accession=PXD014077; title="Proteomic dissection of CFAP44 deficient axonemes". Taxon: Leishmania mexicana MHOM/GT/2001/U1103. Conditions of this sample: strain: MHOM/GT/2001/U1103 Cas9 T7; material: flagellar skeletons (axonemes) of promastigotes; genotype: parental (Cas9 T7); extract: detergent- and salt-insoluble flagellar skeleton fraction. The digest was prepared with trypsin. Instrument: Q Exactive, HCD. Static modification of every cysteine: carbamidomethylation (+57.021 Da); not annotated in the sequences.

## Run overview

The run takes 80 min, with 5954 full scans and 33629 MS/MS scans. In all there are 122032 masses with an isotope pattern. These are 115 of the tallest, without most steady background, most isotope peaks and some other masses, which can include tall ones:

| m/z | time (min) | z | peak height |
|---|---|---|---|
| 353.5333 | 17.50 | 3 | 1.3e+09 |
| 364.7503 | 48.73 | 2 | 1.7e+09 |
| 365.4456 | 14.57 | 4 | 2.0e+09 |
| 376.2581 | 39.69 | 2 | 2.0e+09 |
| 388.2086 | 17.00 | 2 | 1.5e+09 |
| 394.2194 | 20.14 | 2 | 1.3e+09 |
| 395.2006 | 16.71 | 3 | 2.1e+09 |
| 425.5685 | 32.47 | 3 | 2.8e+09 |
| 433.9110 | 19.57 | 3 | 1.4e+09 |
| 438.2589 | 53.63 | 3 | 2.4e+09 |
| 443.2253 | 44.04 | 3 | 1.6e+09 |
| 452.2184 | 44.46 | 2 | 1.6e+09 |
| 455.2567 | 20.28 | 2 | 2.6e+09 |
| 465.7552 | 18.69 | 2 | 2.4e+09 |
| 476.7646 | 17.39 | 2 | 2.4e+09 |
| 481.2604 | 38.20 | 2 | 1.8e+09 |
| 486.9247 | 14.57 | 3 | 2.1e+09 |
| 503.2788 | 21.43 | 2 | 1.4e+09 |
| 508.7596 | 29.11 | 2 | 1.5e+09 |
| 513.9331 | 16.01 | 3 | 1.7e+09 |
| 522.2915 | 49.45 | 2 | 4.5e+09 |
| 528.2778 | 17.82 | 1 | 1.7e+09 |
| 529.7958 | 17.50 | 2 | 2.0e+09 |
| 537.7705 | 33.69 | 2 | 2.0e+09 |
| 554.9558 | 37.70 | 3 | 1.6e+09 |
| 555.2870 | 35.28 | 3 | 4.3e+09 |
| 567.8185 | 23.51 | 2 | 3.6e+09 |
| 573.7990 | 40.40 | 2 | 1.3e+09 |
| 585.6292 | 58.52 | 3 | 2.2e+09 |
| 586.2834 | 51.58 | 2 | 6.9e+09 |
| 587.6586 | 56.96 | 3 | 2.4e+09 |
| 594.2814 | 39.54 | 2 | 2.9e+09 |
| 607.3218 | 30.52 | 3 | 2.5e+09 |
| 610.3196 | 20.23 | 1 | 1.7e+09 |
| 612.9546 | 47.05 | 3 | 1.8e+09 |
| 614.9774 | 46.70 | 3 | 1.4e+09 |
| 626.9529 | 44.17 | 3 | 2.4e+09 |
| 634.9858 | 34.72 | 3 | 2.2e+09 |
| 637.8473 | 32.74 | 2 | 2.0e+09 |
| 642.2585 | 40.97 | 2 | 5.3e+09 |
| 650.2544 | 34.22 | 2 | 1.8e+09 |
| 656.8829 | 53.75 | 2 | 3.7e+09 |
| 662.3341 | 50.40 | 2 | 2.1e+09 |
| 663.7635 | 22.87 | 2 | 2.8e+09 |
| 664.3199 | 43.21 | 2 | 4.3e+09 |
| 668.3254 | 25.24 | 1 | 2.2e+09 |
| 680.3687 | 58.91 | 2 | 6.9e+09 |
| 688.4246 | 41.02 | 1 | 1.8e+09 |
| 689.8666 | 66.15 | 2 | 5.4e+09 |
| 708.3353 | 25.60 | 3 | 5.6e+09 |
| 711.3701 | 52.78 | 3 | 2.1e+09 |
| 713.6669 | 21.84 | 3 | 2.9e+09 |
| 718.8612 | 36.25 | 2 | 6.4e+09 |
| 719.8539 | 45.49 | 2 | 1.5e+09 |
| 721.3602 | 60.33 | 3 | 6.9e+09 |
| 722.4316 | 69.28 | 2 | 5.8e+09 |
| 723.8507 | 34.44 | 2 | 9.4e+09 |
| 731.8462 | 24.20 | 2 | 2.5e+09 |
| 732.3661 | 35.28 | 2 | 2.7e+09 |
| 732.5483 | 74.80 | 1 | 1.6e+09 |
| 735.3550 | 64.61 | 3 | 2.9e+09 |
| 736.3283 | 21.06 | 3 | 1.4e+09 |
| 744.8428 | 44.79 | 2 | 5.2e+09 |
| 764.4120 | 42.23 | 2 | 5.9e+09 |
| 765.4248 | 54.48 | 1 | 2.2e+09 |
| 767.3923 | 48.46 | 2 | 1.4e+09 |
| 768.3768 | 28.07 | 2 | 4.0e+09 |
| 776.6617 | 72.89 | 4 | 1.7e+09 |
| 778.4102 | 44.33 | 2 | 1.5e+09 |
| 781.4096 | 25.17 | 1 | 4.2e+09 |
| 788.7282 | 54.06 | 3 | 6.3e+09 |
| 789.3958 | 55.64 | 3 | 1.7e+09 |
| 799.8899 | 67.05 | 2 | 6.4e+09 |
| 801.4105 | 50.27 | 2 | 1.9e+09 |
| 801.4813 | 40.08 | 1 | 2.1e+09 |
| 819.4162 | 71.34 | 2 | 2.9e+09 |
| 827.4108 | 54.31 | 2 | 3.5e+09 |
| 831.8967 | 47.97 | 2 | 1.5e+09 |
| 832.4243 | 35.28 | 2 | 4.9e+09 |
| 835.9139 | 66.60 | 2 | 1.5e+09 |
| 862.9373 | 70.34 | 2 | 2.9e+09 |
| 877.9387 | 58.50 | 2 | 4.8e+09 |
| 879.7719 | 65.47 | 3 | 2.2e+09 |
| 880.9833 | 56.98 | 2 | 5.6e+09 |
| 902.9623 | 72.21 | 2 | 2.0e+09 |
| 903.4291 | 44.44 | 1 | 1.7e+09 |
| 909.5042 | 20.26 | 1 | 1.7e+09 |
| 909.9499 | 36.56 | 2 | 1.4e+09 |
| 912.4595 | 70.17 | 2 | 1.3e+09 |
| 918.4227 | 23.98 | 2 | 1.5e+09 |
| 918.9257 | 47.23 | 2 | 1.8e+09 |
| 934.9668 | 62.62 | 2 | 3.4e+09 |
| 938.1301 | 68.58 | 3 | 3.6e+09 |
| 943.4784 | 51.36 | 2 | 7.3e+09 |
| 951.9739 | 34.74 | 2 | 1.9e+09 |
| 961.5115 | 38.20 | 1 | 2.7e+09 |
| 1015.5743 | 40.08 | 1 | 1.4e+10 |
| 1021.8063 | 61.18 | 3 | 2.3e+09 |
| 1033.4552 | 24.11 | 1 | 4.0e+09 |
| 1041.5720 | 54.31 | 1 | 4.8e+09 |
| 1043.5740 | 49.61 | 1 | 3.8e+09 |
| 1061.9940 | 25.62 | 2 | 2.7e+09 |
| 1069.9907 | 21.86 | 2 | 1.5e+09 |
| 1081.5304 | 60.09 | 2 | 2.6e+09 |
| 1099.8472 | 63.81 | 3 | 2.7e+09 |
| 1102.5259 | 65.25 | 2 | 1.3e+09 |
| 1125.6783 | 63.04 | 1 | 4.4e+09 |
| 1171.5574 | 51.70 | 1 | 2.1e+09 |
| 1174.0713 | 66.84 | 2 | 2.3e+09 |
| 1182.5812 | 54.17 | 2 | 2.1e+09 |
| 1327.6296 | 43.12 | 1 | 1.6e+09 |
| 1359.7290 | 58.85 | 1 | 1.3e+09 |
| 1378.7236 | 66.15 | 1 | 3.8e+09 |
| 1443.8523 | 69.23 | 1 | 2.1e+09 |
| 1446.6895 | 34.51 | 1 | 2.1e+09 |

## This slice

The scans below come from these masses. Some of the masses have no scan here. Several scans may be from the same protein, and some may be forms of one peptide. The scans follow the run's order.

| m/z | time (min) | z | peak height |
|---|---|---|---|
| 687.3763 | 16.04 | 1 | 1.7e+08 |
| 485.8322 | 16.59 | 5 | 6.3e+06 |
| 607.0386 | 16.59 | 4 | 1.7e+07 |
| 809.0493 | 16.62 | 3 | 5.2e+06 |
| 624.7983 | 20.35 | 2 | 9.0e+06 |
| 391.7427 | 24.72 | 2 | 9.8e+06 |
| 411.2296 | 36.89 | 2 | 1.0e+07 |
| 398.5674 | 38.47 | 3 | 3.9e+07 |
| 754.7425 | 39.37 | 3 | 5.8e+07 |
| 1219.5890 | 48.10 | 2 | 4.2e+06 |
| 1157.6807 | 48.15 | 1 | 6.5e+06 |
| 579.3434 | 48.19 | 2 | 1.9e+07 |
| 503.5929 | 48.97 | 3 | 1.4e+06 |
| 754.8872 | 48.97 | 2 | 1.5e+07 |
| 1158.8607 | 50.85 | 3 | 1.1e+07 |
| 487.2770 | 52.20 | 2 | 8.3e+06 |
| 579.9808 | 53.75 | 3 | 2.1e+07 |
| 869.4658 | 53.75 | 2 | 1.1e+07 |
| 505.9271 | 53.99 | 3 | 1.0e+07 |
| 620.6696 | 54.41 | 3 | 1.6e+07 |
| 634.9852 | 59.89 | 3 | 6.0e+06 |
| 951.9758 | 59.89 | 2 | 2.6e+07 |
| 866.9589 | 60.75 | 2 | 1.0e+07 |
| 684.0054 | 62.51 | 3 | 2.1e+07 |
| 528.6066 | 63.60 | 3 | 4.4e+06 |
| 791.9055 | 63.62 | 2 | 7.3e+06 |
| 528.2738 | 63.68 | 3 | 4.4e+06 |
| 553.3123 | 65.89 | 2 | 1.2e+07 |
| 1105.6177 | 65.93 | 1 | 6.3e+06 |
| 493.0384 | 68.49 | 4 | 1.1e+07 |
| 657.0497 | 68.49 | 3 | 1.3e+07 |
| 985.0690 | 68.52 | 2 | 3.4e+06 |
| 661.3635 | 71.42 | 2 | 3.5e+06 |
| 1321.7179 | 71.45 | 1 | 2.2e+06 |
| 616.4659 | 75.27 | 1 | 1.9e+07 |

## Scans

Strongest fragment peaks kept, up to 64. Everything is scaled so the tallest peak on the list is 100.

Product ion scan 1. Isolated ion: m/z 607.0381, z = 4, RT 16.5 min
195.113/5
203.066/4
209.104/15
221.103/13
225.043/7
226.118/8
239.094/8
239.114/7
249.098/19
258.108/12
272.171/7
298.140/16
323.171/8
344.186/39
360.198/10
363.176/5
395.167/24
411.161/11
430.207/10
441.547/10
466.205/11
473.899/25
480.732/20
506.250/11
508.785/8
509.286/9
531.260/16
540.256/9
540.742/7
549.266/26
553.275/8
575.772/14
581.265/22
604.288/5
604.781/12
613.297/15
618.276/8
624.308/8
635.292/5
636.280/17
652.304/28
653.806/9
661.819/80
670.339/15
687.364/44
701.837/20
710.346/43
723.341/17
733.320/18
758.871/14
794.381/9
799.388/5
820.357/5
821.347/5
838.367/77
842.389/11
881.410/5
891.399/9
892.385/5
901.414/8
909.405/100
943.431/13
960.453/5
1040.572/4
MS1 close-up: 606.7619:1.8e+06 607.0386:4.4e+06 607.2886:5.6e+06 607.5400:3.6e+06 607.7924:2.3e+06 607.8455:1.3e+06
Fragment matches: 360.198 is y3+ | 687.364 is y7+ | 344.186 is y7++ | 430.207 is y9++ | 960.453 is y10+ | 480.732 is y10++ | 549.266 is y11++ | 613.297 is y12++ | 661.819 is y13++ | 441.547 is y13+++ | 710.346 is y14++ | 473.899 is y14+++ | 758.871 is y15++ | 506.250 is y15+++ | 794.381 is y16++ | 203.066 is b2+ | 581.265 is b5+ | 652.304 is b6+ | 723.341 is b7+ | 838.367 is b8+ | 909.405 is b9+ | 618.276 is b19+++ | 670.339 is y7-NH3+ | 842.389 is y9-NH3+ | 943.431 is y10-NH3+ | 540.256 is y11-H2O++ | 604.288 is y12-H2O++ | 604.781 is y12-NH3++ | 701.837 is y14-NH3++ | 298.140 is b3-H2O+ | 820.357 is b8-H2O+ | 821.347 is b8-NH3+ | 891.399 is b9-H2O+ | 892.385 is b9-NH3+ | 553.275 is a5+ | 624.308 is a6+ | 881.410 is a9+ | 195.113 is int(PP) | 209.104 is int(HA) | 221.103 is int(HT-H2O) | 226.118 is int(PQ) | 239.114 is int(HT) | 258.108 is int(AAD) | 323.171 is int(PPQ) | 363.176 is int(PQH) | 395.167 is int(HAAD) | 411.161 is int(HTGD)
Shortlist:
#1 DSLQHAADAPPPQHTGDGGGRGQR 99%

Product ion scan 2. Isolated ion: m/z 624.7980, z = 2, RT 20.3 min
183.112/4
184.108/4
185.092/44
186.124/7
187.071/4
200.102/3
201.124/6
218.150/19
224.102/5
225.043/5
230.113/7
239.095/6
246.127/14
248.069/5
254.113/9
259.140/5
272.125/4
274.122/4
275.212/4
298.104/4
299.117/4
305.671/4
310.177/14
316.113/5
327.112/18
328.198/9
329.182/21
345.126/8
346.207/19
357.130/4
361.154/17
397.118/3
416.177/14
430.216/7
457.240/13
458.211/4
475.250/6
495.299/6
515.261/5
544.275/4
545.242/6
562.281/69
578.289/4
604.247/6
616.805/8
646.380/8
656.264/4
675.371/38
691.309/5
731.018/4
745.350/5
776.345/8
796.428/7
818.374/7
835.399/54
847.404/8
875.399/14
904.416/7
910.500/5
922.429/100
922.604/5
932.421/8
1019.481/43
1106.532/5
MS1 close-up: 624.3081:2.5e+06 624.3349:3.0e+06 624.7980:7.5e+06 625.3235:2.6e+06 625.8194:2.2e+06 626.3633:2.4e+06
Fragment matches: 218.150 is y2+ | 346.207 is y3+ | 475.250 is y4+ | 562.281 is y5+ | 675.371 is y6+ | 835.399 is y7+ | 922.429 is y8+ | 1019.481 is y9+ | 230.113 is b3+ | 201.124 is y2-NH3+ | 328.198 is y3-H2O+ | 329.182 is y3-NH3+ | 457.240 is y4-H2O+ | 544.275 is y5-H2O+ | 818.374 is y7-NH3+ | 904.416 is y8-H2O+ | 545.242 is y10-NH3++ | 185.092 is int(SP) | 200.102 is int(QA) | 246.127 is int(CL-CO) | 248.069 is int(SC) | 254.113 is int(SPS-H2O) | 272.125 is int(SPS) | 274.122 is int(CL) | 361.154 is int(SCL) | 416.177 is int(SEQA)
Shortlist:
#1 AASPSCLSEQAK 99%

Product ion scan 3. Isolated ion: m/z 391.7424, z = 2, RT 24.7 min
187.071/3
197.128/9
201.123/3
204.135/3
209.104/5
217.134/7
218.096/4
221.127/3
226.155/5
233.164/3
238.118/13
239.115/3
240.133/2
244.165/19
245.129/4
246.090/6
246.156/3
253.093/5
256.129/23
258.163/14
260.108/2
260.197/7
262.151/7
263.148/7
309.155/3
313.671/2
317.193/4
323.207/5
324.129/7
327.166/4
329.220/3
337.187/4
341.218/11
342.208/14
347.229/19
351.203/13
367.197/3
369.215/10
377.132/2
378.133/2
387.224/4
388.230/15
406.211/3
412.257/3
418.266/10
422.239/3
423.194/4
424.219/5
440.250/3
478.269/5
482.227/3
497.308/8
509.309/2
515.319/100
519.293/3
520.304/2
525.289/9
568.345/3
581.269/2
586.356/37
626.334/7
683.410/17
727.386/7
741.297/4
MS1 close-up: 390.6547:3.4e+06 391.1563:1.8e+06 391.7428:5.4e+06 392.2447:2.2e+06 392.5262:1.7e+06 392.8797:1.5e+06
Fragment matches: 260.197 is y2+ | 347.229 is y3+ | 418.266 is y4+ | 515.319 is y5+ | 258.163 is y5++ | 586.356 is y6+ | 683.410 is y7+ | 342.208 is y7++ | 197.128 is b2+ | 329.220 is y3-H2O+ | 201.123 is y4-NH3++ | 497.308 is y5-H2O+ | 568.345 is y6-H2O+ | 238.118 is int(PAS-H2O) | 240.133 is int(APA) | 256.129 is int(PAS) | 327.166 is int(APAS) | 337.187 is int(PAPA) | 369.215 is int(PASL) | 424.219 is int(PAPAS)
Shortlist:
#1 VPAPASLK 99%

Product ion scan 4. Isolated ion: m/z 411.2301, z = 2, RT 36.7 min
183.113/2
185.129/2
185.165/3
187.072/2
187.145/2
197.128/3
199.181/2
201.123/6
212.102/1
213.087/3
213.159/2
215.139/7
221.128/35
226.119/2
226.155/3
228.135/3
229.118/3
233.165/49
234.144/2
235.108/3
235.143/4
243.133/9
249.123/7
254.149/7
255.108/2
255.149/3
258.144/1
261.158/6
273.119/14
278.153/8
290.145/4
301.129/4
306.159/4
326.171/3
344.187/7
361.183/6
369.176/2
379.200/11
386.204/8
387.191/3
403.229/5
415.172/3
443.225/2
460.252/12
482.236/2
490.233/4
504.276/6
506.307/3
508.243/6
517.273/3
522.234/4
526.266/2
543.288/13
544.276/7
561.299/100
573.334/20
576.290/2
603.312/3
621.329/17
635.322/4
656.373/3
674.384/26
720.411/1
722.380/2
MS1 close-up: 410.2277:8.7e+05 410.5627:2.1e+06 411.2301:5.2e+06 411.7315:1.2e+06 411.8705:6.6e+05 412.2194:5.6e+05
Fragment matches: 290.145 is y2+ | 403.229 is y3+ | 504.276 is y4+ | 561.299 is y5+ | 674.384 is y6+ | 261.158 is b2+ | 273.119 is y2-NH3+ | 386.204 is y3-NH3+ | 543.288 is y5-H2O+ | 544.276 is y5-NH3+ | 656.373 is y6-H2O+ | 233.165 is a2+ | 187.145 is int(TL-CO) | 197.128 is int(TL-H2O) | 201.123 is int(LD-CO) | 215.139 is int(TL) | 229.118 is int(LD)
Shortlist:
#1 FLGTLDR 99%

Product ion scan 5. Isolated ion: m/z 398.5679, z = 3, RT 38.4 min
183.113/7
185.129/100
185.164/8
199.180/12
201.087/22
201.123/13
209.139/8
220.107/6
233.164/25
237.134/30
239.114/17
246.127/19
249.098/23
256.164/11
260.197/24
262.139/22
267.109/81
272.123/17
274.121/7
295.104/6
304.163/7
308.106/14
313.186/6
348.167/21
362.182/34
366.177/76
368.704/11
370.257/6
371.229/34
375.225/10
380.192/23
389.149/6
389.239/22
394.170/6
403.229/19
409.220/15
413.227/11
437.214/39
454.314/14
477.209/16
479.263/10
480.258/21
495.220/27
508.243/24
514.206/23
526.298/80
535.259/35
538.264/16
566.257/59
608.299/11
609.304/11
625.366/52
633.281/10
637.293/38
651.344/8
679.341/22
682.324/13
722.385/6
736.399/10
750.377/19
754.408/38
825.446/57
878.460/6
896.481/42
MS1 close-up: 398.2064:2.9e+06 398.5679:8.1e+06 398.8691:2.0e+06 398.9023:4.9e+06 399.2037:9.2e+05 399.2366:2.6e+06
Fragment matches: 260.197 is y2+ | 389.239 is y3+ | 526.298 is y4+ | 625.366 is y5+ | 313.186 is y5++ | 754.408 is y6+ | 825.446 is y7+ | 413.227 is y7++ | 896.481 is y8+ | 185.129 is b2+ | 403.229 is b8++ | 371.229 is y3-H2O+ | 736.399 is y6-H2O+ | 368.704 is y6-H2O++ | 256.164 is int(LAA) | 272.123 is int(AAE) | 348.167 is int(EVH-H2O) | 362.182 is int(HEL-H2O) | 366.177 is int(EVH) | 380.192 is int(HEL) | 437.214 is int(AEVH) | 479.263 is int(VHEL) | 495.220 is int(EVHE)
Shortlist:
#1 AILAAEVHELK 99%

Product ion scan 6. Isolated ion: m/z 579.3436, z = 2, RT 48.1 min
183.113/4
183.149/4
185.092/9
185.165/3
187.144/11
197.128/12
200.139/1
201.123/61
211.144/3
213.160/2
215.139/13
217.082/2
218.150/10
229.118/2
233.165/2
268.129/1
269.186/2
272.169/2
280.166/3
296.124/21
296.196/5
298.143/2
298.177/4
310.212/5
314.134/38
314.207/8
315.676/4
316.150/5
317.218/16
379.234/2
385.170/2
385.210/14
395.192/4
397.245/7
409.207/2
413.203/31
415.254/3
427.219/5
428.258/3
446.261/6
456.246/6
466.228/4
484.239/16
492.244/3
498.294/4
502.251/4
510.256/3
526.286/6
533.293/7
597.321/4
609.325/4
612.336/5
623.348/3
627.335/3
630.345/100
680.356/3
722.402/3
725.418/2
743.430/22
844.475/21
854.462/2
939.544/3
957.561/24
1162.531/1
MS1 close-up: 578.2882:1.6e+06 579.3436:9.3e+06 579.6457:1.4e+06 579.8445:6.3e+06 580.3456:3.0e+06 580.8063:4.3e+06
Fragment matches: 218.150 is y2+ | 317.218 is y3+ | 446.261 is y4+ | 533.293 is y5+ | 630.345 is y6+ | 315.676 is y6++ | 743.430 is y7+ | 844.475 is y8+ | 957.561 is y9+ | 201.123 is b2+ | 314.207 is b3+ | 415.254 is b4+ | 200.139 is y2-H2O+ | 612.336 is y6-H2O+ | 725.418 is y7-H2O+ | 939.544 is y9-H2O+ | 183.113 is b2-H2O+ | 296.196 is b3-H2O+ | 397.245 is b4-H2O+ | 183.149 is int(LP-CO) | 185.092 is int(PS) | 185.165 is int(VL-CO) | 187.144 is int(LT-CO) | 197.128 is int(LT-H2O) | 211.144 is int(LP) | 213.160 is int(VL) | 215.139 is int(LT) | 217.082 is int(SE) | 229.118 is int(EV) | 280.166 is int(LPS-H2O) | 296.124 is int(PSE-H2O) | 298.177 is int(LPS) | 314.134 is int(PSE) | 316.150 is int(SEV) | 413.203 is int(PSEV) | 427.219 is int(LPSE) | 484.239 is int(PSEVA)
Shortlist:
#1 TVLTLPSEVAK 99%

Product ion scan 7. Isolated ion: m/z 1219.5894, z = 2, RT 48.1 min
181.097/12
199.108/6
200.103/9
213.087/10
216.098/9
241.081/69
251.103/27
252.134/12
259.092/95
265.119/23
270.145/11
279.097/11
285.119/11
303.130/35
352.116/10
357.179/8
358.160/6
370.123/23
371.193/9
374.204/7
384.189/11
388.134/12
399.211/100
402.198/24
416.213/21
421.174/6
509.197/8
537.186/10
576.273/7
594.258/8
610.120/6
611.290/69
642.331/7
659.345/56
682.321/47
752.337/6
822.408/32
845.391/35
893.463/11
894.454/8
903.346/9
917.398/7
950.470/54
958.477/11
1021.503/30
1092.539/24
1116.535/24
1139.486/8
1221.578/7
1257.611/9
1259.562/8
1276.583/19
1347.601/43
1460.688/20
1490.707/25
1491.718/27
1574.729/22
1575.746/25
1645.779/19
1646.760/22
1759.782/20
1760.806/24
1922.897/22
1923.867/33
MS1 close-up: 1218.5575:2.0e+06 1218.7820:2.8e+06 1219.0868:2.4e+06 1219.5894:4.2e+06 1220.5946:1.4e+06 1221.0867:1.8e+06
Fragment matches: 399.211 is y3+ | 611.290 is y5+ | 682.321 is y6+ | 845.391 is y7+ | 958.477 is y8+ | 1116.535 is y10+ | 1276.583 is y11+ | 1347.601 is y12+ | 1460.688 is y13+ | 1574.729 is y14+ | 1645.779 is y15+ | 1760.806 is y16+ | 1923.867 is y17+ | 416.213 is b5+ | 594.258 is y5-NH3+ | 1259.562 is y11-NH3+ | 270.145 is b3-H2O+ | 1575.746 is b16-H2O+ | 216.098 is int(SGA) | 303.130 is int(SSGA)
Shortlist:
#1 ISSGAVYN[Deamidated]ANIACSALYAPDHSR 45%
#2 ISSGAVYNANIACSALYAPDHSR picked at isotope +1 30%
#3 ISSGAVYNAN[Deamidated]IACSALYAPDHSR 10%
Deamidation and a 13C precursor both add about 1 Da.

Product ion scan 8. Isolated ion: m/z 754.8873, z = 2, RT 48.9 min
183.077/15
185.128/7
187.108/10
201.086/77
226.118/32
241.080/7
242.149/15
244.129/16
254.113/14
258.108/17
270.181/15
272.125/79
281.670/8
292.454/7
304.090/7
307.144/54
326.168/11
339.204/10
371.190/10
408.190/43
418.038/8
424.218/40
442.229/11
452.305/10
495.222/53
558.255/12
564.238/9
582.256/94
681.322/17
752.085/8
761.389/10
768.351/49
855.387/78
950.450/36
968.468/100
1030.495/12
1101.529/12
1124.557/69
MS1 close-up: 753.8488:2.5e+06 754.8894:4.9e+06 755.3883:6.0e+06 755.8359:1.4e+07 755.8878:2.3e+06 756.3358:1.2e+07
Fragment matches: 307.144 is y2+ | 408.190 is y3+ | 495.222 is y4+ | 582.256 is y5+ | 681.322 is y6+ | 768.351 is y7+ | 855.387 is y8+ | 968.468 is y9+ | 1124.557 is y11+ | 201.086 is b2+ | 272.125 is b3+ | 442.229 is b5+ | 564.238 is y5-H2O+ | 950.450 is y9-H2O+ | 183.077 is b2-H2O+ | 254.113 is b3-H2O+ | 424.218 is b5-H2O+ | 244.129 is a3+ | 185.128 is int(AL) | 187.108 is int(SV) | 242.149 is int(ALG) | 270.181 is int(LGV)
Shortlist:
#1 EAALGVLSSVSSTCK 99%

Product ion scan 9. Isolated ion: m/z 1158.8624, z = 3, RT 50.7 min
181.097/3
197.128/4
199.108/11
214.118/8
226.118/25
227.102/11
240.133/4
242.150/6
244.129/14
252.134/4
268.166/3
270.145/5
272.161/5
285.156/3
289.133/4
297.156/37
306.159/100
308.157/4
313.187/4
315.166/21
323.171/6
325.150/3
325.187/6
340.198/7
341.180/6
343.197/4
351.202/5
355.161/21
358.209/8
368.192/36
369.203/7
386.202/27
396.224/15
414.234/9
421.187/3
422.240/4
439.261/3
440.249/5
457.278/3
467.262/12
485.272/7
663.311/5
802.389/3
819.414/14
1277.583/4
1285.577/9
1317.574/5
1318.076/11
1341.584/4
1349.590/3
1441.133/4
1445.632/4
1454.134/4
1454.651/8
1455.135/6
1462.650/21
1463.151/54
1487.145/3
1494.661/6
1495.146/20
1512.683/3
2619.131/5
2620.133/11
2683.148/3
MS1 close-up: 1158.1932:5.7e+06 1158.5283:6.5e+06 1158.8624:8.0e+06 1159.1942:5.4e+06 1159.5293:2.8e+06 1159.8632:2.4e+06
Fragment matches: nothing assigned
Shortlist: no confident match

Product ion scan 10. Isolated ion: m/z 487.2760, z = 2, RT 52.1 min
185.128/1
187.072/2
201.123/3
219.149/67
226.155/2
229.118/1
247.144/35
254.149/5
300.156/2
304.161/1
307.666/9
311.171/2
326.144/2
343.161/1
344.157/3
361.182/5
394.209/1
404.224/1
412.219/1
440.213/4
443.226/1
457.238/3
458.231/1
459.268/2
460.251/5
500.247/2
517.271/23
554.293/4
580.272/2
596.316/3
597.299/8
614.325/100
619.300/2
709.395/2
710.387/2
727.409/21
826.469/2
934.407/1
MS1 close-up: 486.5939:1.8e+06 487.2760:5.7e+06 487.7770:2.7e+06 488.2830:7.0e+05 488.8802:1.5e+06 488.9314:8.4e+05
Fragment matches: 304.161 is y2+ | 361.182 is y3+ | 460.251 is y4+ | 517.271 is y5+ | 614.325 is y6+ | 307.666 is y6++ | 727.409 is y7+ | 826.469 is y8+ | 247.144 is b2+ | 344.157 is y3-NH3+ | 443.226 is y4-NH3+ | 500.247 is y5-NH3+ | 596.316 is y6-H2O+ | 597.299 is y6-NH3+ | 709.395 is y7-H2O+ | 710.387 is y7-NH3+ | 219.149 is a2+ | 187.072 is int(GE) | 254.149 is int(PGV) | 311.171 is int(PGVG) | 343.161 is int(GVGE) | 440.213 is int(PGVGE)
Shortlist:
#1 FVIPGVGER 99%

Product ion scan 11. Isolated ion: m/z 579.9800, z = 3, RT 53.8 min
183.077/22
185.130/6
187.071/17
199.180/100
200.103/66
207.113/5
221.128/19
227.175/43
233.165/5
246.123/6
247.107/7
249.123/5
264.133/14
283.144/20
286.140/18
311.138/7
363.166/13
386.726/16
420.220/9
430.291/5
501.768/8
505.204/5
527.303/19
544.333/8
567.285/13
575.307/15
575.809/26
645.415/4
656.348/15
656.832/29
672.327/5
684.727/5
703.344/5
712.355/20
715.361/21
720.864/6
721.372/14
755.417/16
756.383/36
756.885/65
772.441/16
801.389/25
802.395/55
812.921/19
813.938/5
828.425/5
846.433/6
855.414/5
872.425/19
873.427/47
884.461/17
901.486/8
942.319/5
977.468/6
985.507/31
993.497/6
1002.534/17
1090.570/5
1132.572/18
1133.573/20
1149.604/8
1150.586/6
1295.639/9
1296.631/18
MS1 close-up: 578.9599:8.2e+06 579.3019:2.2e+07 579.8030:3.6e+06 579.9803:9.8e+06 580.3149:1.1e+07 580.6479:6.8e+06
Fragment matches: 430.291 is y3+ | 544.333 is y4+ | 772.441 is y6+ | 386.726 is y6++ | 901.486 is y7+ | 1002.534 is y8+ | 501.768 is y8++ | 1149.604 is y9+ | 575.307 is y9++ | 656.832 is y10++ | 720.864 is y11++ | 756.383 is y12++ | 812.921 is y13++ | 227.175 is b2+ | 527.303 is y4-NH3+ | 656.348 is y5-NH3+ | 755.417 is y6-NH3+ | 884.461 is y7-NH3+ | 985.507 is y8-NH3+ | 1132.572 is y9-NH3+ | 1295.639 is y10-NH3+ | 712.355 is y11-NH3++ | 199.180 is a2+ | 185.130 is int(LA) | 200.103 is int(AQ) | 221.128 is int(FT-CO) | 249.123 is int(FT) | 283.144 is int(YF-CO) | 311.138 is int(YF) | 363.166 is int(AQY) | 756.885 is y12++ iso1 | 1133.573 is y9-NH3+ iso1
Shortlist:
#1 ILAQYFTEVENVRR 99%

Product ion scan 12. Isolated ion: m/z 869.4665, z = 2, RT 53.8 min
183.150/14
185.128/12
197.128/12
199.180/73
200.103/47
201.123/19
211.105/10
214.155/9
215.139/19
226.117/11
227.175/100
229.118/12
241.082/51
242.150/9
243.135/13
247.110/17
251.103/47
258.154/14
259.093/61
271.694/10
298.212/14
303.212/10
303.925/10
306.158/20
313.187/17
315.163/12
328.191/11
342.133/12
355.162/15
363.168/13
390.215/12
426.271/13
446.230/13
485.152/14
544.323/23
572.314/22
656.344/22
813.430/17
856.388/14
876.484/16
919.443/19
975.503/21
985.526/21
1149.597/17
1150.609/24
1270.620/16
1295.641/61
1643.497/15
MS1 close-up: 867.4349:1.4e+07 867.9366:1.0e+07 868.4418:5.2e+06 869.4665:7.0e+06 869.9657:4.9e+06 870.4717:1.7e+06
Fragment matches: 1149.597 is y9+ | 227.175 is b2+ | 298.212 is b3+ | 426.271 is b4+ | 656.344 is y5-NH3+ | 1295.641 is y10-NH3+ | 199.180 is a2+ | 313.187 is int(LAQ) | 363.168 is int(AQY) | 1150.609 is y9+ iso1
Shortlist:
#1 ILAQYFTEVENVRR 90%

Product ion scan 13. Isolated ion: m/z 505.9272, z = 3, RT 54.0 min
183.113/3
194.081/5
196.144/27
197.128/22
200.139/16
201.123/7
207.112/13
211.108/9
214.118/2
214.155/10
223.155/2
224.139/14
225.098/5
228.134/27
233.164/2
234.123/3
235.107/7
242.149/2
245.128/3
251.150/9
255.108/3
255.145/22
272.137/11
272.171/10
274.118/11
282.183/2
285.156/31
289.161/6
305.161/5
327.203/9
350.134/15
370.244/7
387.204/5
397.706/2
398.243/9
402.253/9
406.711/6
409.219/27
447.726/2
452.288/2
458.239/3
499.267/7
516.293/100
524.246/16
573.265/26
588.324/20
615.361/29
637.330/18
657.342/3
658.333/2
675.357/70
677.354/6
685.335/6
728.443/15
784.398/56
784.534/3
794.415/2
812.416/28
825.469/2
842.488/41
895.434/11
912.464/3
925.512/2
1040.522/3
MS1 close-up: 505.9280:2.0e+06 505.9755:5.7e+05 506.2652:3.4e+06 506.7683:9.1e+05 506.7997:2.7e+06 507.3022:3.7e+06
Fragment matches: 289.161 is y2+ | 588.324 is y4+ | 675.357 is y5+ | 812.416 is y6+ | 406.711 is y6++ | 1040.522 is y8+ | 242.149 is b2+ | 272.137 is y2-NH3+ | 657.342 is y5-H2O+ | 658.333 is y5-NH3+ | 397.706 is y6-H2O++ | 224.139 is b2-H2O+ | 387.204 is b3-H2O+ | 458.239 is b4-H2O+ | 573.265 is b5-H2O+ | 214.155 is a2+ | 350.134 is int(YAD)
Shortlist:
#1 QLYADIHSWINR 99%

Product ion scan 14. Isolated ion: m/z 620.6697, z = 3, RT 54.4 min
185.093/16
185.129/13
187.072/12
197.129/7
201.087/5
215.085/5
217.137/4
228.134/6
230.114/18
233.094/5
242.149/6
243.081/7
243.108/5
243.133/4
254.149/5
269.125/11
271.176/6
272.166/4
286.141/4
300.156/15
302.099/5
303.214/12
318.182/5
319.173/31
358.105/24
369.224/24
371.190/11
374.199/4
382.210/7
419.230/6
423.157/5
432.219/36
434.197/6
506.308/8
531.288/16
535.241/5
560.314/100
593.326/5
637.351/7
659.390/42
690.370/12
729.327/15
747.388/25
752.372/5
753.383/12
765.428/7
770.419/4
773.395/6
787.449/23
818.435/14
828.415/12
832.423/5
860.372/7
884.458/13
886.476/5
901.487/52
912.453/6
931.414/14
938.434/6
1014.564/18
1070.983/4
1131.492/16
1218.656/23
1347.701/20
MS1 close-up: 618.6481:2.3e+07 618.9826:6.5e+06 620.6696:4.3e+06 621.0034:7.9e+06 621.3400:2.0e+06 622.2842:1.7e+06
Fragment matches: 303.214 is y2+ | 560.314 is y5+ | 659.390 is y6+ | 787.449 is y7+ | 901.487 is y8+ | 1014.564 is y9+ | 1218.656 is y11+ | 1347.701 is y12+ | 272.166 is b3+ | 770.419 is y7-NH3+ | 884.458 is y8-NH3+ | 254.149 is b3-H2O+ | 382.210 is b4-H2O+ | 828.415 is b8-H2O+ | 228.134 is int(VGA) | 300.156 is int(LEG) | 318.182 is int(GFI) | 371.190 is int(QLE)
Shortlist:
#1 LGTQLEGFINQVGAERK 99%

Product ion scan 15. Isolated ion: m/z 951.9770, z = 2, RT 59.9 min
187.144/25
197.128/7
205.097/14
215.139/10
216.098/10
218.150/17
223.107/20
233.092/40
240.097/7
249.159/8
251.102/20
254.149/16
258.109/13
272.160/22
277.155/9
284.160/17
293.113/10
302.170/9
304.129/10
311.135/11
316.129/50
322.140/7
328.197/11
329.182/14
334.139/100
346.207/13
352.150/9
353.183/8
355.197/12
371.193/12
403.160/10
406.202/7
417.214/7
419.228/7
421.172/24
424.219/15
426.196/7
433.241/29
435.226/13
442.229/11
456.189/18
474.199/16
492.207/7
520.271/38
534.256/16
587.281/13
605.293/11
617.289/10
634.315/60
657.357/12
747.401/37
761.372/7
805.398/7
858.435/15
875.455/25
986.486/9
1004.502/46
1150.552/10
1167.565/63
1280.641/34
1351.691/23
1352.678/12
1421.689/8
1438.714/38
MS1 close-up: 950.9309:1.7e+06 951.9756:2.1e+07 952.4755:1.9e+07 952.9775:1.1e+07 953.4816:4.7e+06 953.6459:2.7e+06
Fragment matches: 218.150 is y2+ | 346.207 is y3+ | 433.241 is y4+ | 520.271 is y5+ | 634.315 is y6+ | 747.401 is y7+ | 875.455 is y8+ | 1004.502 is y9+ | 1167.565 is y10+ | 1280.641 is y11+ | 1351.691 is y12+ | 1438.714 is y13+ | 251.102 is b2+ | 352.150 is b3+ | 328.197 is y3-H2O+ | 329.182 is y3-NH3+ | 617.289 is y6-NH3+ | 858.435 is y8-NH3+ | 986.486 is y9-H2O+ | 1421.689 is y13-NH3+ | 233.092 is b2-H2O+ | 334.139 is b3-H2O+ | 534.256 is b5-H2O+ | 605.293 is b6-H2O+ | 223.107 is a2+ | 187.144 is int(TI-CO) | 197.128 is int(TI-H2O) | 215.139 is int(TI) | 216.098 is int(SQ) | 240.097 is int(EQ-H2O) | 249.159 is int(LY-CO) | 254.149 is int(ISA-H2O) | 258.109 is int(EQ) | 272.160 is int(ISA) | 277.155 is int(LY) | 284.160 is int(STI-H2O) | 293.113 is int(YE) | 302.170 is int(STI) | 353.183 is int(EQL-H2O) | 371.193 is int(EQL) | 403.160 is int(YEQ-H2O) | 421.172 is int(YEQ) | 435.226 is int(SALY)
Shortlist:
#1 YSTISALYEQLNSSQAK 99%

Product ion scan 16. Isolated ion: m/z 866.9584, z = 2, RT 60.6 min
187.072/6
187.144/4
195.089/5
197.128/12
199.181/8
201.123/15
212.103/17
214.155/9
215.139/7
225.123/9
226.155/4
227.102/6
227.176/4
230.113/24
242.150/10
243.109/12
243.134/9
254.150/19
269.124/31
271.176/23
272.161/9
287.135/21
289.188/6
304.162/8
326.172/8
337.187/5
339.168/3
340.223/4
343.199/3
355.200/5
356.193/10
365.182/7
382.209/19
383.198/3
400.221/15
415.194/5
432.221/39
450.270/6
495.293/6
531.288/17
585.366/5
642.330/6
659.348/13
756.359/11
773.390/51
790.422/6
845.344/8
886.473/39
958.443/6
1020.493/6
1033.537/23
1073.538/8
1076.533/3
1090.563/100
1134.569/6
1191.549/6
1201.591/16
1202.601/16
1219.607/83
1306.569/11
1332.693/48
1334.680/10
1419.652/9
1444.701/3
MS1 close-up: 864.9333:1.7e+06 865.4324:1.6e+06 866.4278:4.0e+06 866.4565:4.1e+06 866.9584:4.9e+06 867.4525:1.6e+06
Fragment matches: 304.162 is y2+ | 432.221 is y4+ | 531.288 is y5+ | 659.348 is y6+ | 773.390 is y7+ | 886.473 is y8+ | 1033.537 is y9+ | 1090.563 is y10+ | 1219.607 is y11+ | 1332.693 is y12+ | 272.161 is b3+ | 400.221 is b4+ | 287.135 is y2-NH3+ | 415.194 is y4-NH3+ | 756.359 is y7-NH3+ | 1073.538 is y10-NH3+ | 1201.591 is y11-H2O+ | 254.150 is b3-H2O+ | 382.209 is b4-H2O+ | 495.293 is b5-H2O+ | 187.072 is int(EG) | 212.103 is int(TQ-H2O) | 214.155 is int(QL-CO) | 215.139 is int(LE-CO) | 225.123 is int(LE-H2O) | 230.113 is int(TQ) | 242.150 is int(QL) | 243.109 is int(NQ) | 243.134 is int(LE) | 343.199 is int(TQL) | 356.193 is int(INQ) | 1202.601 is y11-H2O+ iso1
Shortlist:
#1 LGTQLEGFINQVGAER picked at isotope +1 99%

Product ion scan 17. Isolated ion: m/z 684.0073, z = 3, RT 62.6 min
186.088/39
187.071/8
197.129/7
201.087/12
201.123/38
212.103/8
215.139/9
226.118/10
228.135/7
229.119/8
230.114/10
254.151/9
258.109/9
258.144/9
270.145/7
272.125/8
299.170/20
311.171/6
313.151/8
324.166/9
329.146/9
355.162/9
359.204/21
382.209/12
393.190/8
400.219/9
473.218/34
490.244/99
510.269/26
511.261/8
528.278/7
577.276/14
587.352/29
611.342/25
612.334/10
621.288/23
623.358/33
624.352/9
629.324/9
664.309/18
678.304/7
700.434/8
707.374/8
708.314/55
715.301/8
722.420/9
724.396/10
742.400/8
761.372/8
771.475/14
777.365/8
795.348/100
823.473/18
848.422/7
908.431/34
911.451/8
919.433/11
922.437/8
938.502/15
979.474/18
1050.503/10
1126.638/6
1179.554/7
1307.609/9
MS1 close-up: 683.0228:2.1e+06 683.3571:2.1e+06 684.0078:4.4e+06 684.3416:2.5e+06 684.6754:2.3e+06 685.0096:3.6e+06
Fragment matches: 510.269 is y4+ | 623.358 is y5+ | 722.420 is y6+ | 823.473 is y7+ | 938.502 is y8+ | 911.451 is y15++ | 229.119 is b2+ | 201.123 is a2+
Shortlist:
#1 DLFHDRDNVDTVLSTFR 90%
Probably co-isolated: ANLTQTIGAEAALSSMPSRM, 3+, precursor 683.67. Ions: 186.088 is b2+ | 299.170 is b3+ | 400.219 is b4+ | 490.244 is y4+ | 528.278 is b5+ | 621.288 is y5+ | 629.324 is b6+ | 795.348 is y7+ | 908.431 is y8+ | 979.474 is y9+ | 1179.554 is y11+ | 1307.609 is y13+

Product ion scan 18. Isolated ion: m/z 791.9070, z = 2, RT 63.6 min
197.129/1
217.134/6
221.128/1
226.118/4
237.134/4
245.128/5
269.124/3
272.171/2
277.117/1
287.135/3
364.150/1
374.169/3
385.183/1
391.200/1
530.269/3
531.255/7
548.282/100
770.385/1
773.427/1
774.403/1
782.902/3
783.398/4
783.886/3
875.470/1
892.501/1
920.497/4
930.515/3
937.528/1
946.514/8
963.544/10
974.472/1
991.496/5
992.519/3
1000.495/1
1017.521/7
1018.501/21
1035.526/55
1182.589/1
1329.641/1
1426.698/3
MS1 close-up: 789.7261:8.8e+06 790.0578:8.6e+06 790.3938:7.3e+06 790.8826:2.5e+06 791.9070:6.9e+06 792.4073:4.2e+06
Fragment matches: 548.282 is y4+ | 1182.589 is y10+ | 1329.641 is y11+ | 1426.698 is y12+ | 773.427 is b7+ | 920.497 is b8+ | 1035.526 is b9+ | 287.135 is y2-NH3+ | 530.269 is y4-H2O+ | 531.255 is y4-NH3+ | 237.134 is b2-NH3+ | 1017.521 is b9-H2O+ | 1018.501 is b9-NH3+ | 892.501 is a8+ | 782.902 is p-H2O++ | 783.398 is p-NH3++ | 217.134 is int(PF-CO) | 245.128 is int(PF) | 277.117 is int(FE) | 364.150 is int(TFD) | 374.169 is int(PFE)
Shortlist:
#1 RPFGTLTFDPFER 99%

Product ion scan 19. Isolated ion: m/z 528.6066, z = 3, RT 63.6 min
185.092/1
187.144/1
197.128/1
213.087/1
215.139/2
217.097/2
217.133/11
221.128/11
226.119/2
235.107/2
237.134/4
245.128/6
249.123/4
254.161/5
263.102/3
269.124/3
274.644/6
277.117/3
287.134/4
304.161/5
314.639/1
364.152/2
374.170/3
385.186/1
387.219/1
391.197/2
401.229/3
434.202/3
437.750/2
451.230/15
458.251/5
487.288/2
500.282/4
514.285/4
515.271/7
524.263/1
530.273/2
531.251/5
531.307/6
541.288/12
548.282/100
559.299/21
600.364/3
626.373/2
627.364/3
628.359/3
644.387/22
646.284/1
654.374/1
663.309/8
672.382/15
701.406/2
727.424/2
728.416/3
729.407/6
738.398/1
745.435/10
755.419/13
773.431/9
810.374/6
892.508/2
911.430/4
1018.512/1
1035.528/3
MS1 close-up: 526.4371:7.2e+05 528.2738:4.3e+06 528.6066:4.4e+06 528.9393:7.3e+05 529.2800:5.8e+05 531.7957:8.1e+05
Fragment matches: 304.161 is y2+ | 451.230 is y3+ | 226.119 is y3++ | 548.282 is y4+ | 274.644 is y4++ | 663.309 is y5+ | 810.374 is y6+ | 911.430 is y7+ | 254.161 is b2+ | 401.229 is b3+ | 458.251 is b4+ | 559.299 is b5+ | 672.382 is b6+ | 773.431 is b7+ | 387.219 is b7++ | 1035.528 is b9+ | 287.134 is y2-NH3+ | 434.202 is y3-NH3+ | 530.273 is y4-H2O+ | 531.251 is y4-NH3+ | 646.284 is y5-NH3+ | 237.134 is b2-NH3+ | 541.288 is b5-H2O+ | 654.374 is b6-H2O+ | 755.419 is b7-H2O+ | 531.307 is a5+ | 644.387 is a6+ | 745.435 is a7+ | 185.092 is int(DP-CO) | 187.144 is int(TL-CO) | 197.128 is int(TL-H2O) | 213.087 is int(DP) | 215.139 is int(TL) | 217.133 is int(PF-CO) | 221.128 is int(TF-CO) | 235.107 is int(FD-CO) | 245.128 is int(PF) | 249.123 is int(TF) | 263.102 is int(FD) | 277.117 is int(FE) | 364.152 is int(TFD) | 374.170 is int(PFE)
Shortlist:
#1 RPFGTLTFDPFER picked at isotope +1 99%

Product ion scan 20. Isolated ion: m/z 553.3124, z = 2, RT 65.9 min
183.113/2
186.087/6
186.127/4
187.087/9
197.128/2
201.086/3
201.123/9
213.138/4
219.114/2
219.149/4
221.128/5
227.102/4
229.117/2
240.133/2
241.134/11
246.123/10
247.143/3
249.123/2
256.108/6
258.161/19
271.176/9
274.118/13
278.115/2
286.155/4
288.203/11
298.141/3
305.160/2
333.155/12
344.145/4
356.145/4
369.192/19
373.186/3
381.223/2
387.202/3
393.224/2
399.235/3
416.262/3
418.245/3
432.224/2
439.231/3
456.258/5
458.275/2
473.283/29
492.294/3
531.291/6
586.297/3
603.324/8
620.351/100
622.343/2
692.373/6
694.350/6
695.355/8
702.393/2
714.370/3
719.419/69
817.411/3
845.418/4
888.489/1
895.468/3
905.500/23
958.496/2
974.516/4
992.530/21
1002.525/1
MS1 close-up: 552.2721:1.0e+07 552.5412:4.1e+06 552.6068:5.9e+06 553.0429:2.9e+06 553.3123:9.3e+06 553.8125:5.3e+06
Fragment matches: 288.203 is y2+ | 416.262 is y3+ | 473.283 is y4+ | 620.351 is y5+ | 719.419 is y6+ | 905.500 is y7+ | 992.530 is y8+ | 201.123 is b2+ | 387.202 is b3+ | 271.176 is y2-NH3+ | 399.235 is y3-NH3+ | 456.258 is y4-NH3+ | 603.324 is y5-NH3+ | 702.393 is y6-NH3+ | 974.516 is y8-H2O+ | 183.113 is b2-H2O+ | 369.192 is b3-H2O+ | 186.087 is int(GQ) | 219.149 is int(VF-CO) | 246.123 is int(SW-CO) | 247.143 is int(VF) | 256.108 is int(SW-H2O) | 258.161 is int(WV-CO) | 274.118 is int(SW) | 286.155 is int(WV) | 333.155 is int(FGQ) | 373.186 is int(SWV) | 432.224 is int(VFGQ)
Shortlist:
#1 LSWVFGQIR 99%

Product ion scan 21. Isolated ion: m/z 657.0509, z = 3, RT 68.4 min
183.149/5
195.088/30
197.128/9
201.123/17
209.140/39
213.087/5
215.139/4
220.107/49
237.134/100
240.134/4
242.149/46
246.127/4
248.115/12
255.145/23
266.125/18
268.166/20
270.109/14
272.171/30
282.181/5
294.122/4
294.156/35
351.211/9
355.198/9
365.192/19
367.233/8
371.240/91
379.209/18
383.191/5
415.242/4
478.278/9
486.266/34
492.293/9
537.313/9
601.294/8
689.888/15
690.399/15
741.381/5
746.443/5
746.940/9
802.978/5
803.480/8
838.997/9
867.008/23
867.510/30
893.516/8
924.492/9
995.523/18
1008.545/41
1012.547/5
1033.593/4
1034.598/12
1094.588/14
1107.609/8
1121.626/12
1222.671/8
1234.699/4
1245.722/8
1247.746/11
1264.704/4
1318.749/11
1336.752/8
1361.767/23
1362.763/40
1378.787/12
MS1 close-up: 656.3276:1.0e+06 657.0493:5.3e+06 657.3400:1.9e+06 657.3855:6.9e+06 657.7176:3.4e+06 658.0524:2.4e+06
Fragment matches: 272.171 is y2+ | 371.240 is y3+ | 486.266 is y4+ | 601.294 is y5+ | 1012.547 is y9+ | 1378.787 is y13+ | 689.888 is y13++ | 746.443 is y14++ | 802.978 is y15++ | 867.008 is y17++ | 237.134 is b2+ | 294.156 is b3+ | 365.192 is b4+ | 478.278 is b5+ | 255.145 is y2-NH3+ | 924.492 is y8-NH3+ | 995.523 is y9-NH3+ | 1094.588 is y10-NH3+ | 1264.704 is y12-NH3+ | 1361.767 is y13-NH3+ | 209.140 is a2+ | 195.088 is int(HG) | 197.128 is int(VP) | 242.149 is int(GAI) | 266.125 is int(HGA) | 268.166 is int(PAV) | 282.181 is int(LPA) | 367.233 is int(PAVV) | 379.209 is int(HGAI) | 803.480 is y15++ iso1 | 867.510 is y17++ iso1
Shortlist:
#1 VHGAILPAVVAALRDDVPR 99%

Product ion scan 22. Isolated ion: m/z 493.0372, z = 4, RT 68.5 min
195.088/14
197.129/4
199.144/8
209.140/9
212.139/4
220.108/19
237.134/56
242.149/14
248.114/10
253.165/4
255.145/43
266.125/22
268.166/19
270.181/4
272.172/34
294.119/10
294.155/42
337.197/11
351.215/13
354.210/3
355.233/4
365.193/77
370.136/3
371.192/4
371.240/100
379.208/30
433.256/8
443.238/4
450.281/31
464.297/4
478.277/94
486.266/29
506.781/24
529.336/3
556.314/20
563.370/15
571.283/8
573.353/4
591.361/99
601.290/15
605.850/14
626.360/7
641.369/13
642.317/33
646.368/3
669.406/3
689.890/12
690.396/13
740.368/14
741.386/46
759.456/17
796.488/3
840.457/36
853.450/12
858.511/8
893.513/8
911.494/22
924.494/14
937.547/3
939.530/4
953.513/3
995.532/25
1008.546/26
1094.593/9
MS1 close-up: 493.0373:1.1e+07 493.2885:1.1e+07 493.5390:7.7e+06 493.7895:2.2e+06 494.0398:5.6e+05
The same neutral mass as scan 21, in a different charge state and at about the same time. Recurring here: scan 21's b3+, b4+, b5+, y2+, y3+, y4+, y5+ and y13++.
Fragment matches: 272.172 is y2+ | 371.240 is y3+ | 486.266 is y4+ | 601.290 is y5+ | 506.781 is y9++ | 556.314 is y10++ | 605.850 is y11++ | 641.369 is y12++ | 689.890 is y13++ | 237.134 is b2+ | 294.155 is b3+ | 365.193 is b4+ | 478.277 is b5+ | 591.361 is b6+ | 759.456 is b8+ | 858.511 is b9+ | 255.145 is y2-NH3+ | 354.210 is y3-NH3+ | 740.368 is y6-NH3+ | 853.450 is y7-NH3+ | 924.494 is y8-NH3+ | 995.532 is y9-NH3+ | 1094.593 is y10-NH3+ | 573.353 is b6-H2O+ | 209.140 is a2+ | 337.197 is a4+ | 450.281 is a5+ | 563.370 is a6+ | 195.088 is int(HG) | 197.129 is int(VP) | 199.144 is int(VV) | 242.149 is int(GAI) | 266.125 is int(HGA) | 268.166 is int(PAV) | 270.181 is int(AVV) | 355.233 is int(GAIL) | 379.208 is int(HGAI) | 690.396 is y13++ iso1
Shortlist:
#1 VHGAILPAVVAALRDDVPR 99%

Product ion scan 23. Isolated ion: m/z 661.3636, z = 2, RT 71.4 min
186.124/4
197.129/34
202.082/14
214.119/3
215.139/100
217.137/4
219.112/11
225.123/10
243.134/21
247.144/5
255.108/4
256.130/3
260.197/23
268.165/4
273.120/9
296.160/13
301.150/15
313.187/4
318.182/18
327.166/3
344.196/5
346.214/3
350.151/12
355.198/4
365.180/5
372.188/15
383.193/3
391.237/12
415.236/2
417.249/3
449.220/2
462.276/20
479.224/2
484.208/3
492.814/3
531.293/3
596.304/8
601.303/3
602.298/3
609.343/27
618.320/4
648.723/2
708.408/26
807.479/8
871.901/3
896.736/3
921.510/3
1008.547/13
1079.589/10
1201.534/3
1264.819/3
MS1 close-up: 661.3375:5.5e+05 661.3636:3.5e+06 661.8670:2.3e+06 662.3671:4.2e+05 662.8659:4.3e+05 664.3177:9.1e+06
Fragment matches: 260.197 is y2+ | 391.237 is y3+ | 462.276 is y4+ | 609.343 is y5+ | 708.408 is y6+ | 807.479 is y7+ | 1008.547 is y9+ | 1079.589 is y10+ | 243.134 is b2+ | 531.293 is y10-H2O++ | 225.123 is b2-H2O+ | 296.160 is b3-H2O+ | 383.193 is b4-H2O+ | 596.304 is b6-H2O+ | 215.139 is a2+ | 186.124 is int(NV-CO) | 202.082 is int(SN) | 214.119 is int(NV) | 219.112 is int(FA) | 247.144 is int(VF) | 255.108 is int(ASN-H2O) | 273.120 is int(ASN) | 301.150 is int(SNV) | 313.187 is int(NVV) | 318.182 is int(VFA) | 346.214 is int(VVF) | 350.151 is int(FAM) | 372.188 is int(ASNV) | 417.249 is int(VVFA) | 449.220 is int(VFAM)
Shortlist:
#1 ELASNVVFAMLK 99%

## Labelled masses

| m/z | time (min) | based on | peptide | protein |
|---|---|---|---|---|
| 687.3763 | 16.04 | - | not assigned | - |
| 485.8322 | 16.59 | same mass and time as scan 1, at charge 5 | DSLQHAADAPPPQHTGDGGGRGQR | Dynein heavy chain (E9B5I1) |
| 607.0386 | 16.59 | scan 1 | DSLQHAADAPPPQHTGDGGGRGQR | Dynein heavy chain (E9B5I1) |
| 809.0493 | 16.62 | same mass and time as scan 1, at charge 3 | DSLQHAADAPPPQHTGDGGGRGQR | Dynein heavy chain (E9B5I1) |
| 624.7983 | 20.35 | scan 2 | AASPSCLSEQAK | TOG domain-containing protein (E9B2Z5) |
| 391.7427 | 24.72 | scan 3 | VPAPASLK | Dynein heavy chain (E9B5I1) |
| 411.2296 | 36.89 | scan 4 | FLGTLDR | Dynein heavy chain (E9B5I1) |
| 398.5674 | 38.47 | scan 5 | AILAAEVHELK | Dynein heavy chain (E9B5I1) |
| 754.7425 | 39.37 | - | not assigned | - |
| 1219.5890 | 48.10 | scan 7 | ISSGAVYN[Deamidated]ANIACSALYAPDHSR (uncertain) | Dynein heavy chain (E9B5I1) |
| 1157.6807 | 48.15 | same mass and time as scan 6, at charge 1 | TVLTLPSEVAK | Dynein heavy chain (E9B5I1) |
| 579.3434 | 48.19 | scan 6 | TVLTLPSEVAK | Dynein heavy chain (E9B5I1) |
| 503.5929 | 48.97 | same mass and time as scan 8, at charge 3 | EAALGVLSSVSSTCK | TOG domain-containing protein (E9B2Z5) |
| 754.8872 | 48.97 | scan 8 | EAALGVLSSVSSTCK | TOG domain-containing protein (E9B2Z5) |
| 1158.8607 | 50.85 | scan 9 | not assigned | - |
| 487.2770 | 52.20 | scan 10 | FVIPGVGER | TOG domain-containing protein (E9B2Z5) |
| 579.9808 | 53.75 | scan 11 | ILAQYFTEVENVRR | Dynein heavy chain (E9B5I1) |
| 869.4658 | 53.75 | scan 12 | ILAQYFTEVENVRR | Dynein heavy chain (E9B5I1) |
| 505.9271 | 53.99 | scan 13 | QLYADIHSWINR | Dynein heavy chain (E9B5I1) |
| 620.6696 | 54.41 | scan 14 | LGTQLEGFINQVGAERK | Dynein heavy chain (E9B5I1) |
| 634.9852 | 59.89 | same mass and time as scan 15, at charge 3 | YSTISALYEQLNSSQAK | Dynein heavy chain (E9B5I1) |
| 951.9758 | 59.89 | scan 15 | YSTISALYEQLNSSQAK | Dynein heavy chain (E9B5I1) |
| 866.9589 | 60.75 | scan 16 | LGTQLEGFINQVGAER picked at isotope +1 | Dynein heavy chain (E9B5I1) |
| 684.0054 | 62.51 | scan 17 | DLFHDRDNVDTVLSTFR | Dynein heavy chain (E9B5I1) |
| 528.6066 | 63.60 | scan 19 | RPFGTLTFDPFER picked at isotope +1 | Dynein heavy chain (E9B5I1) |
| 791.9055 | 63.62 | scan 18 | RPFGTLTFDPFER | Dynein heavy chain (E9B5I1) |
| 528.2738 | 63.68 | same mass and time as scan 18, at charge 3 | RPFGTLTFDPFER | Dynein heavy chain (E9B5I1) |
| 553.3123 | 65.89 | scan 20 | LSWVFGQIR | Dynein heavy chain (E9B5I1) |
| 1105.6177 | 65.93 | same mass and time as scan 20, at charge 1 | LSWVFGQIR | Dynein heavy chain (E9B5I1) |
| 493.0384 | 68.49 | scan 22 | VHGAILPAVVAALRDDVPR | TOG domain-containing protein (E9B2Z5) |
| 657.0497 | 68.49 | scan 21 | VHGAILPAVVAALRDDVPR | TOG domain-containing protein (E9B2Z5) |
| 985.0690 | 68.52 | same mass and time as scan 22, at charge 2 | VHGAILPAVVAALRDDVPR | TOG domain-containing protein (E9B2Z5) |
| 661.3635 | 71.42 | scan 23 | ELASNVVFAMLK | TOG domain-containing protein (E9B2Z5) |
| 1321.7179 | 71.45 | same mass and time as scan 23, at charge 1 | ELASNVVFAMLK | TOG domain-containing protein (E9B2Z5) |
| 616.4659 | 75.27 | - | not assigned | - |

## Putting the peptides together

- Scans 1, 3, 4, 5, 6, 7, 11, 12, 13, 14, 15, 16, 17, 18, 19 and 20: 14 peptides of Dynein heavy chain (LMXM_33_3880, E9B5I1). These scans cover residues 11-19, 32-48, 74-97, 100-122, 232-260, 325-341, 378-384, 452-462, 556-568, 644-657, 738-745 and 823-833 of its 4644 residues.
- Scans 2, 8, 10, 21, 22 and 23: 5 peptides of TOG domain-containing protein (LMXM_31_2150, E9B2Z5). These scans cover residues 437-455, 516-530, 669-677, 690-701 and 1065-1076 of its 1082 residues.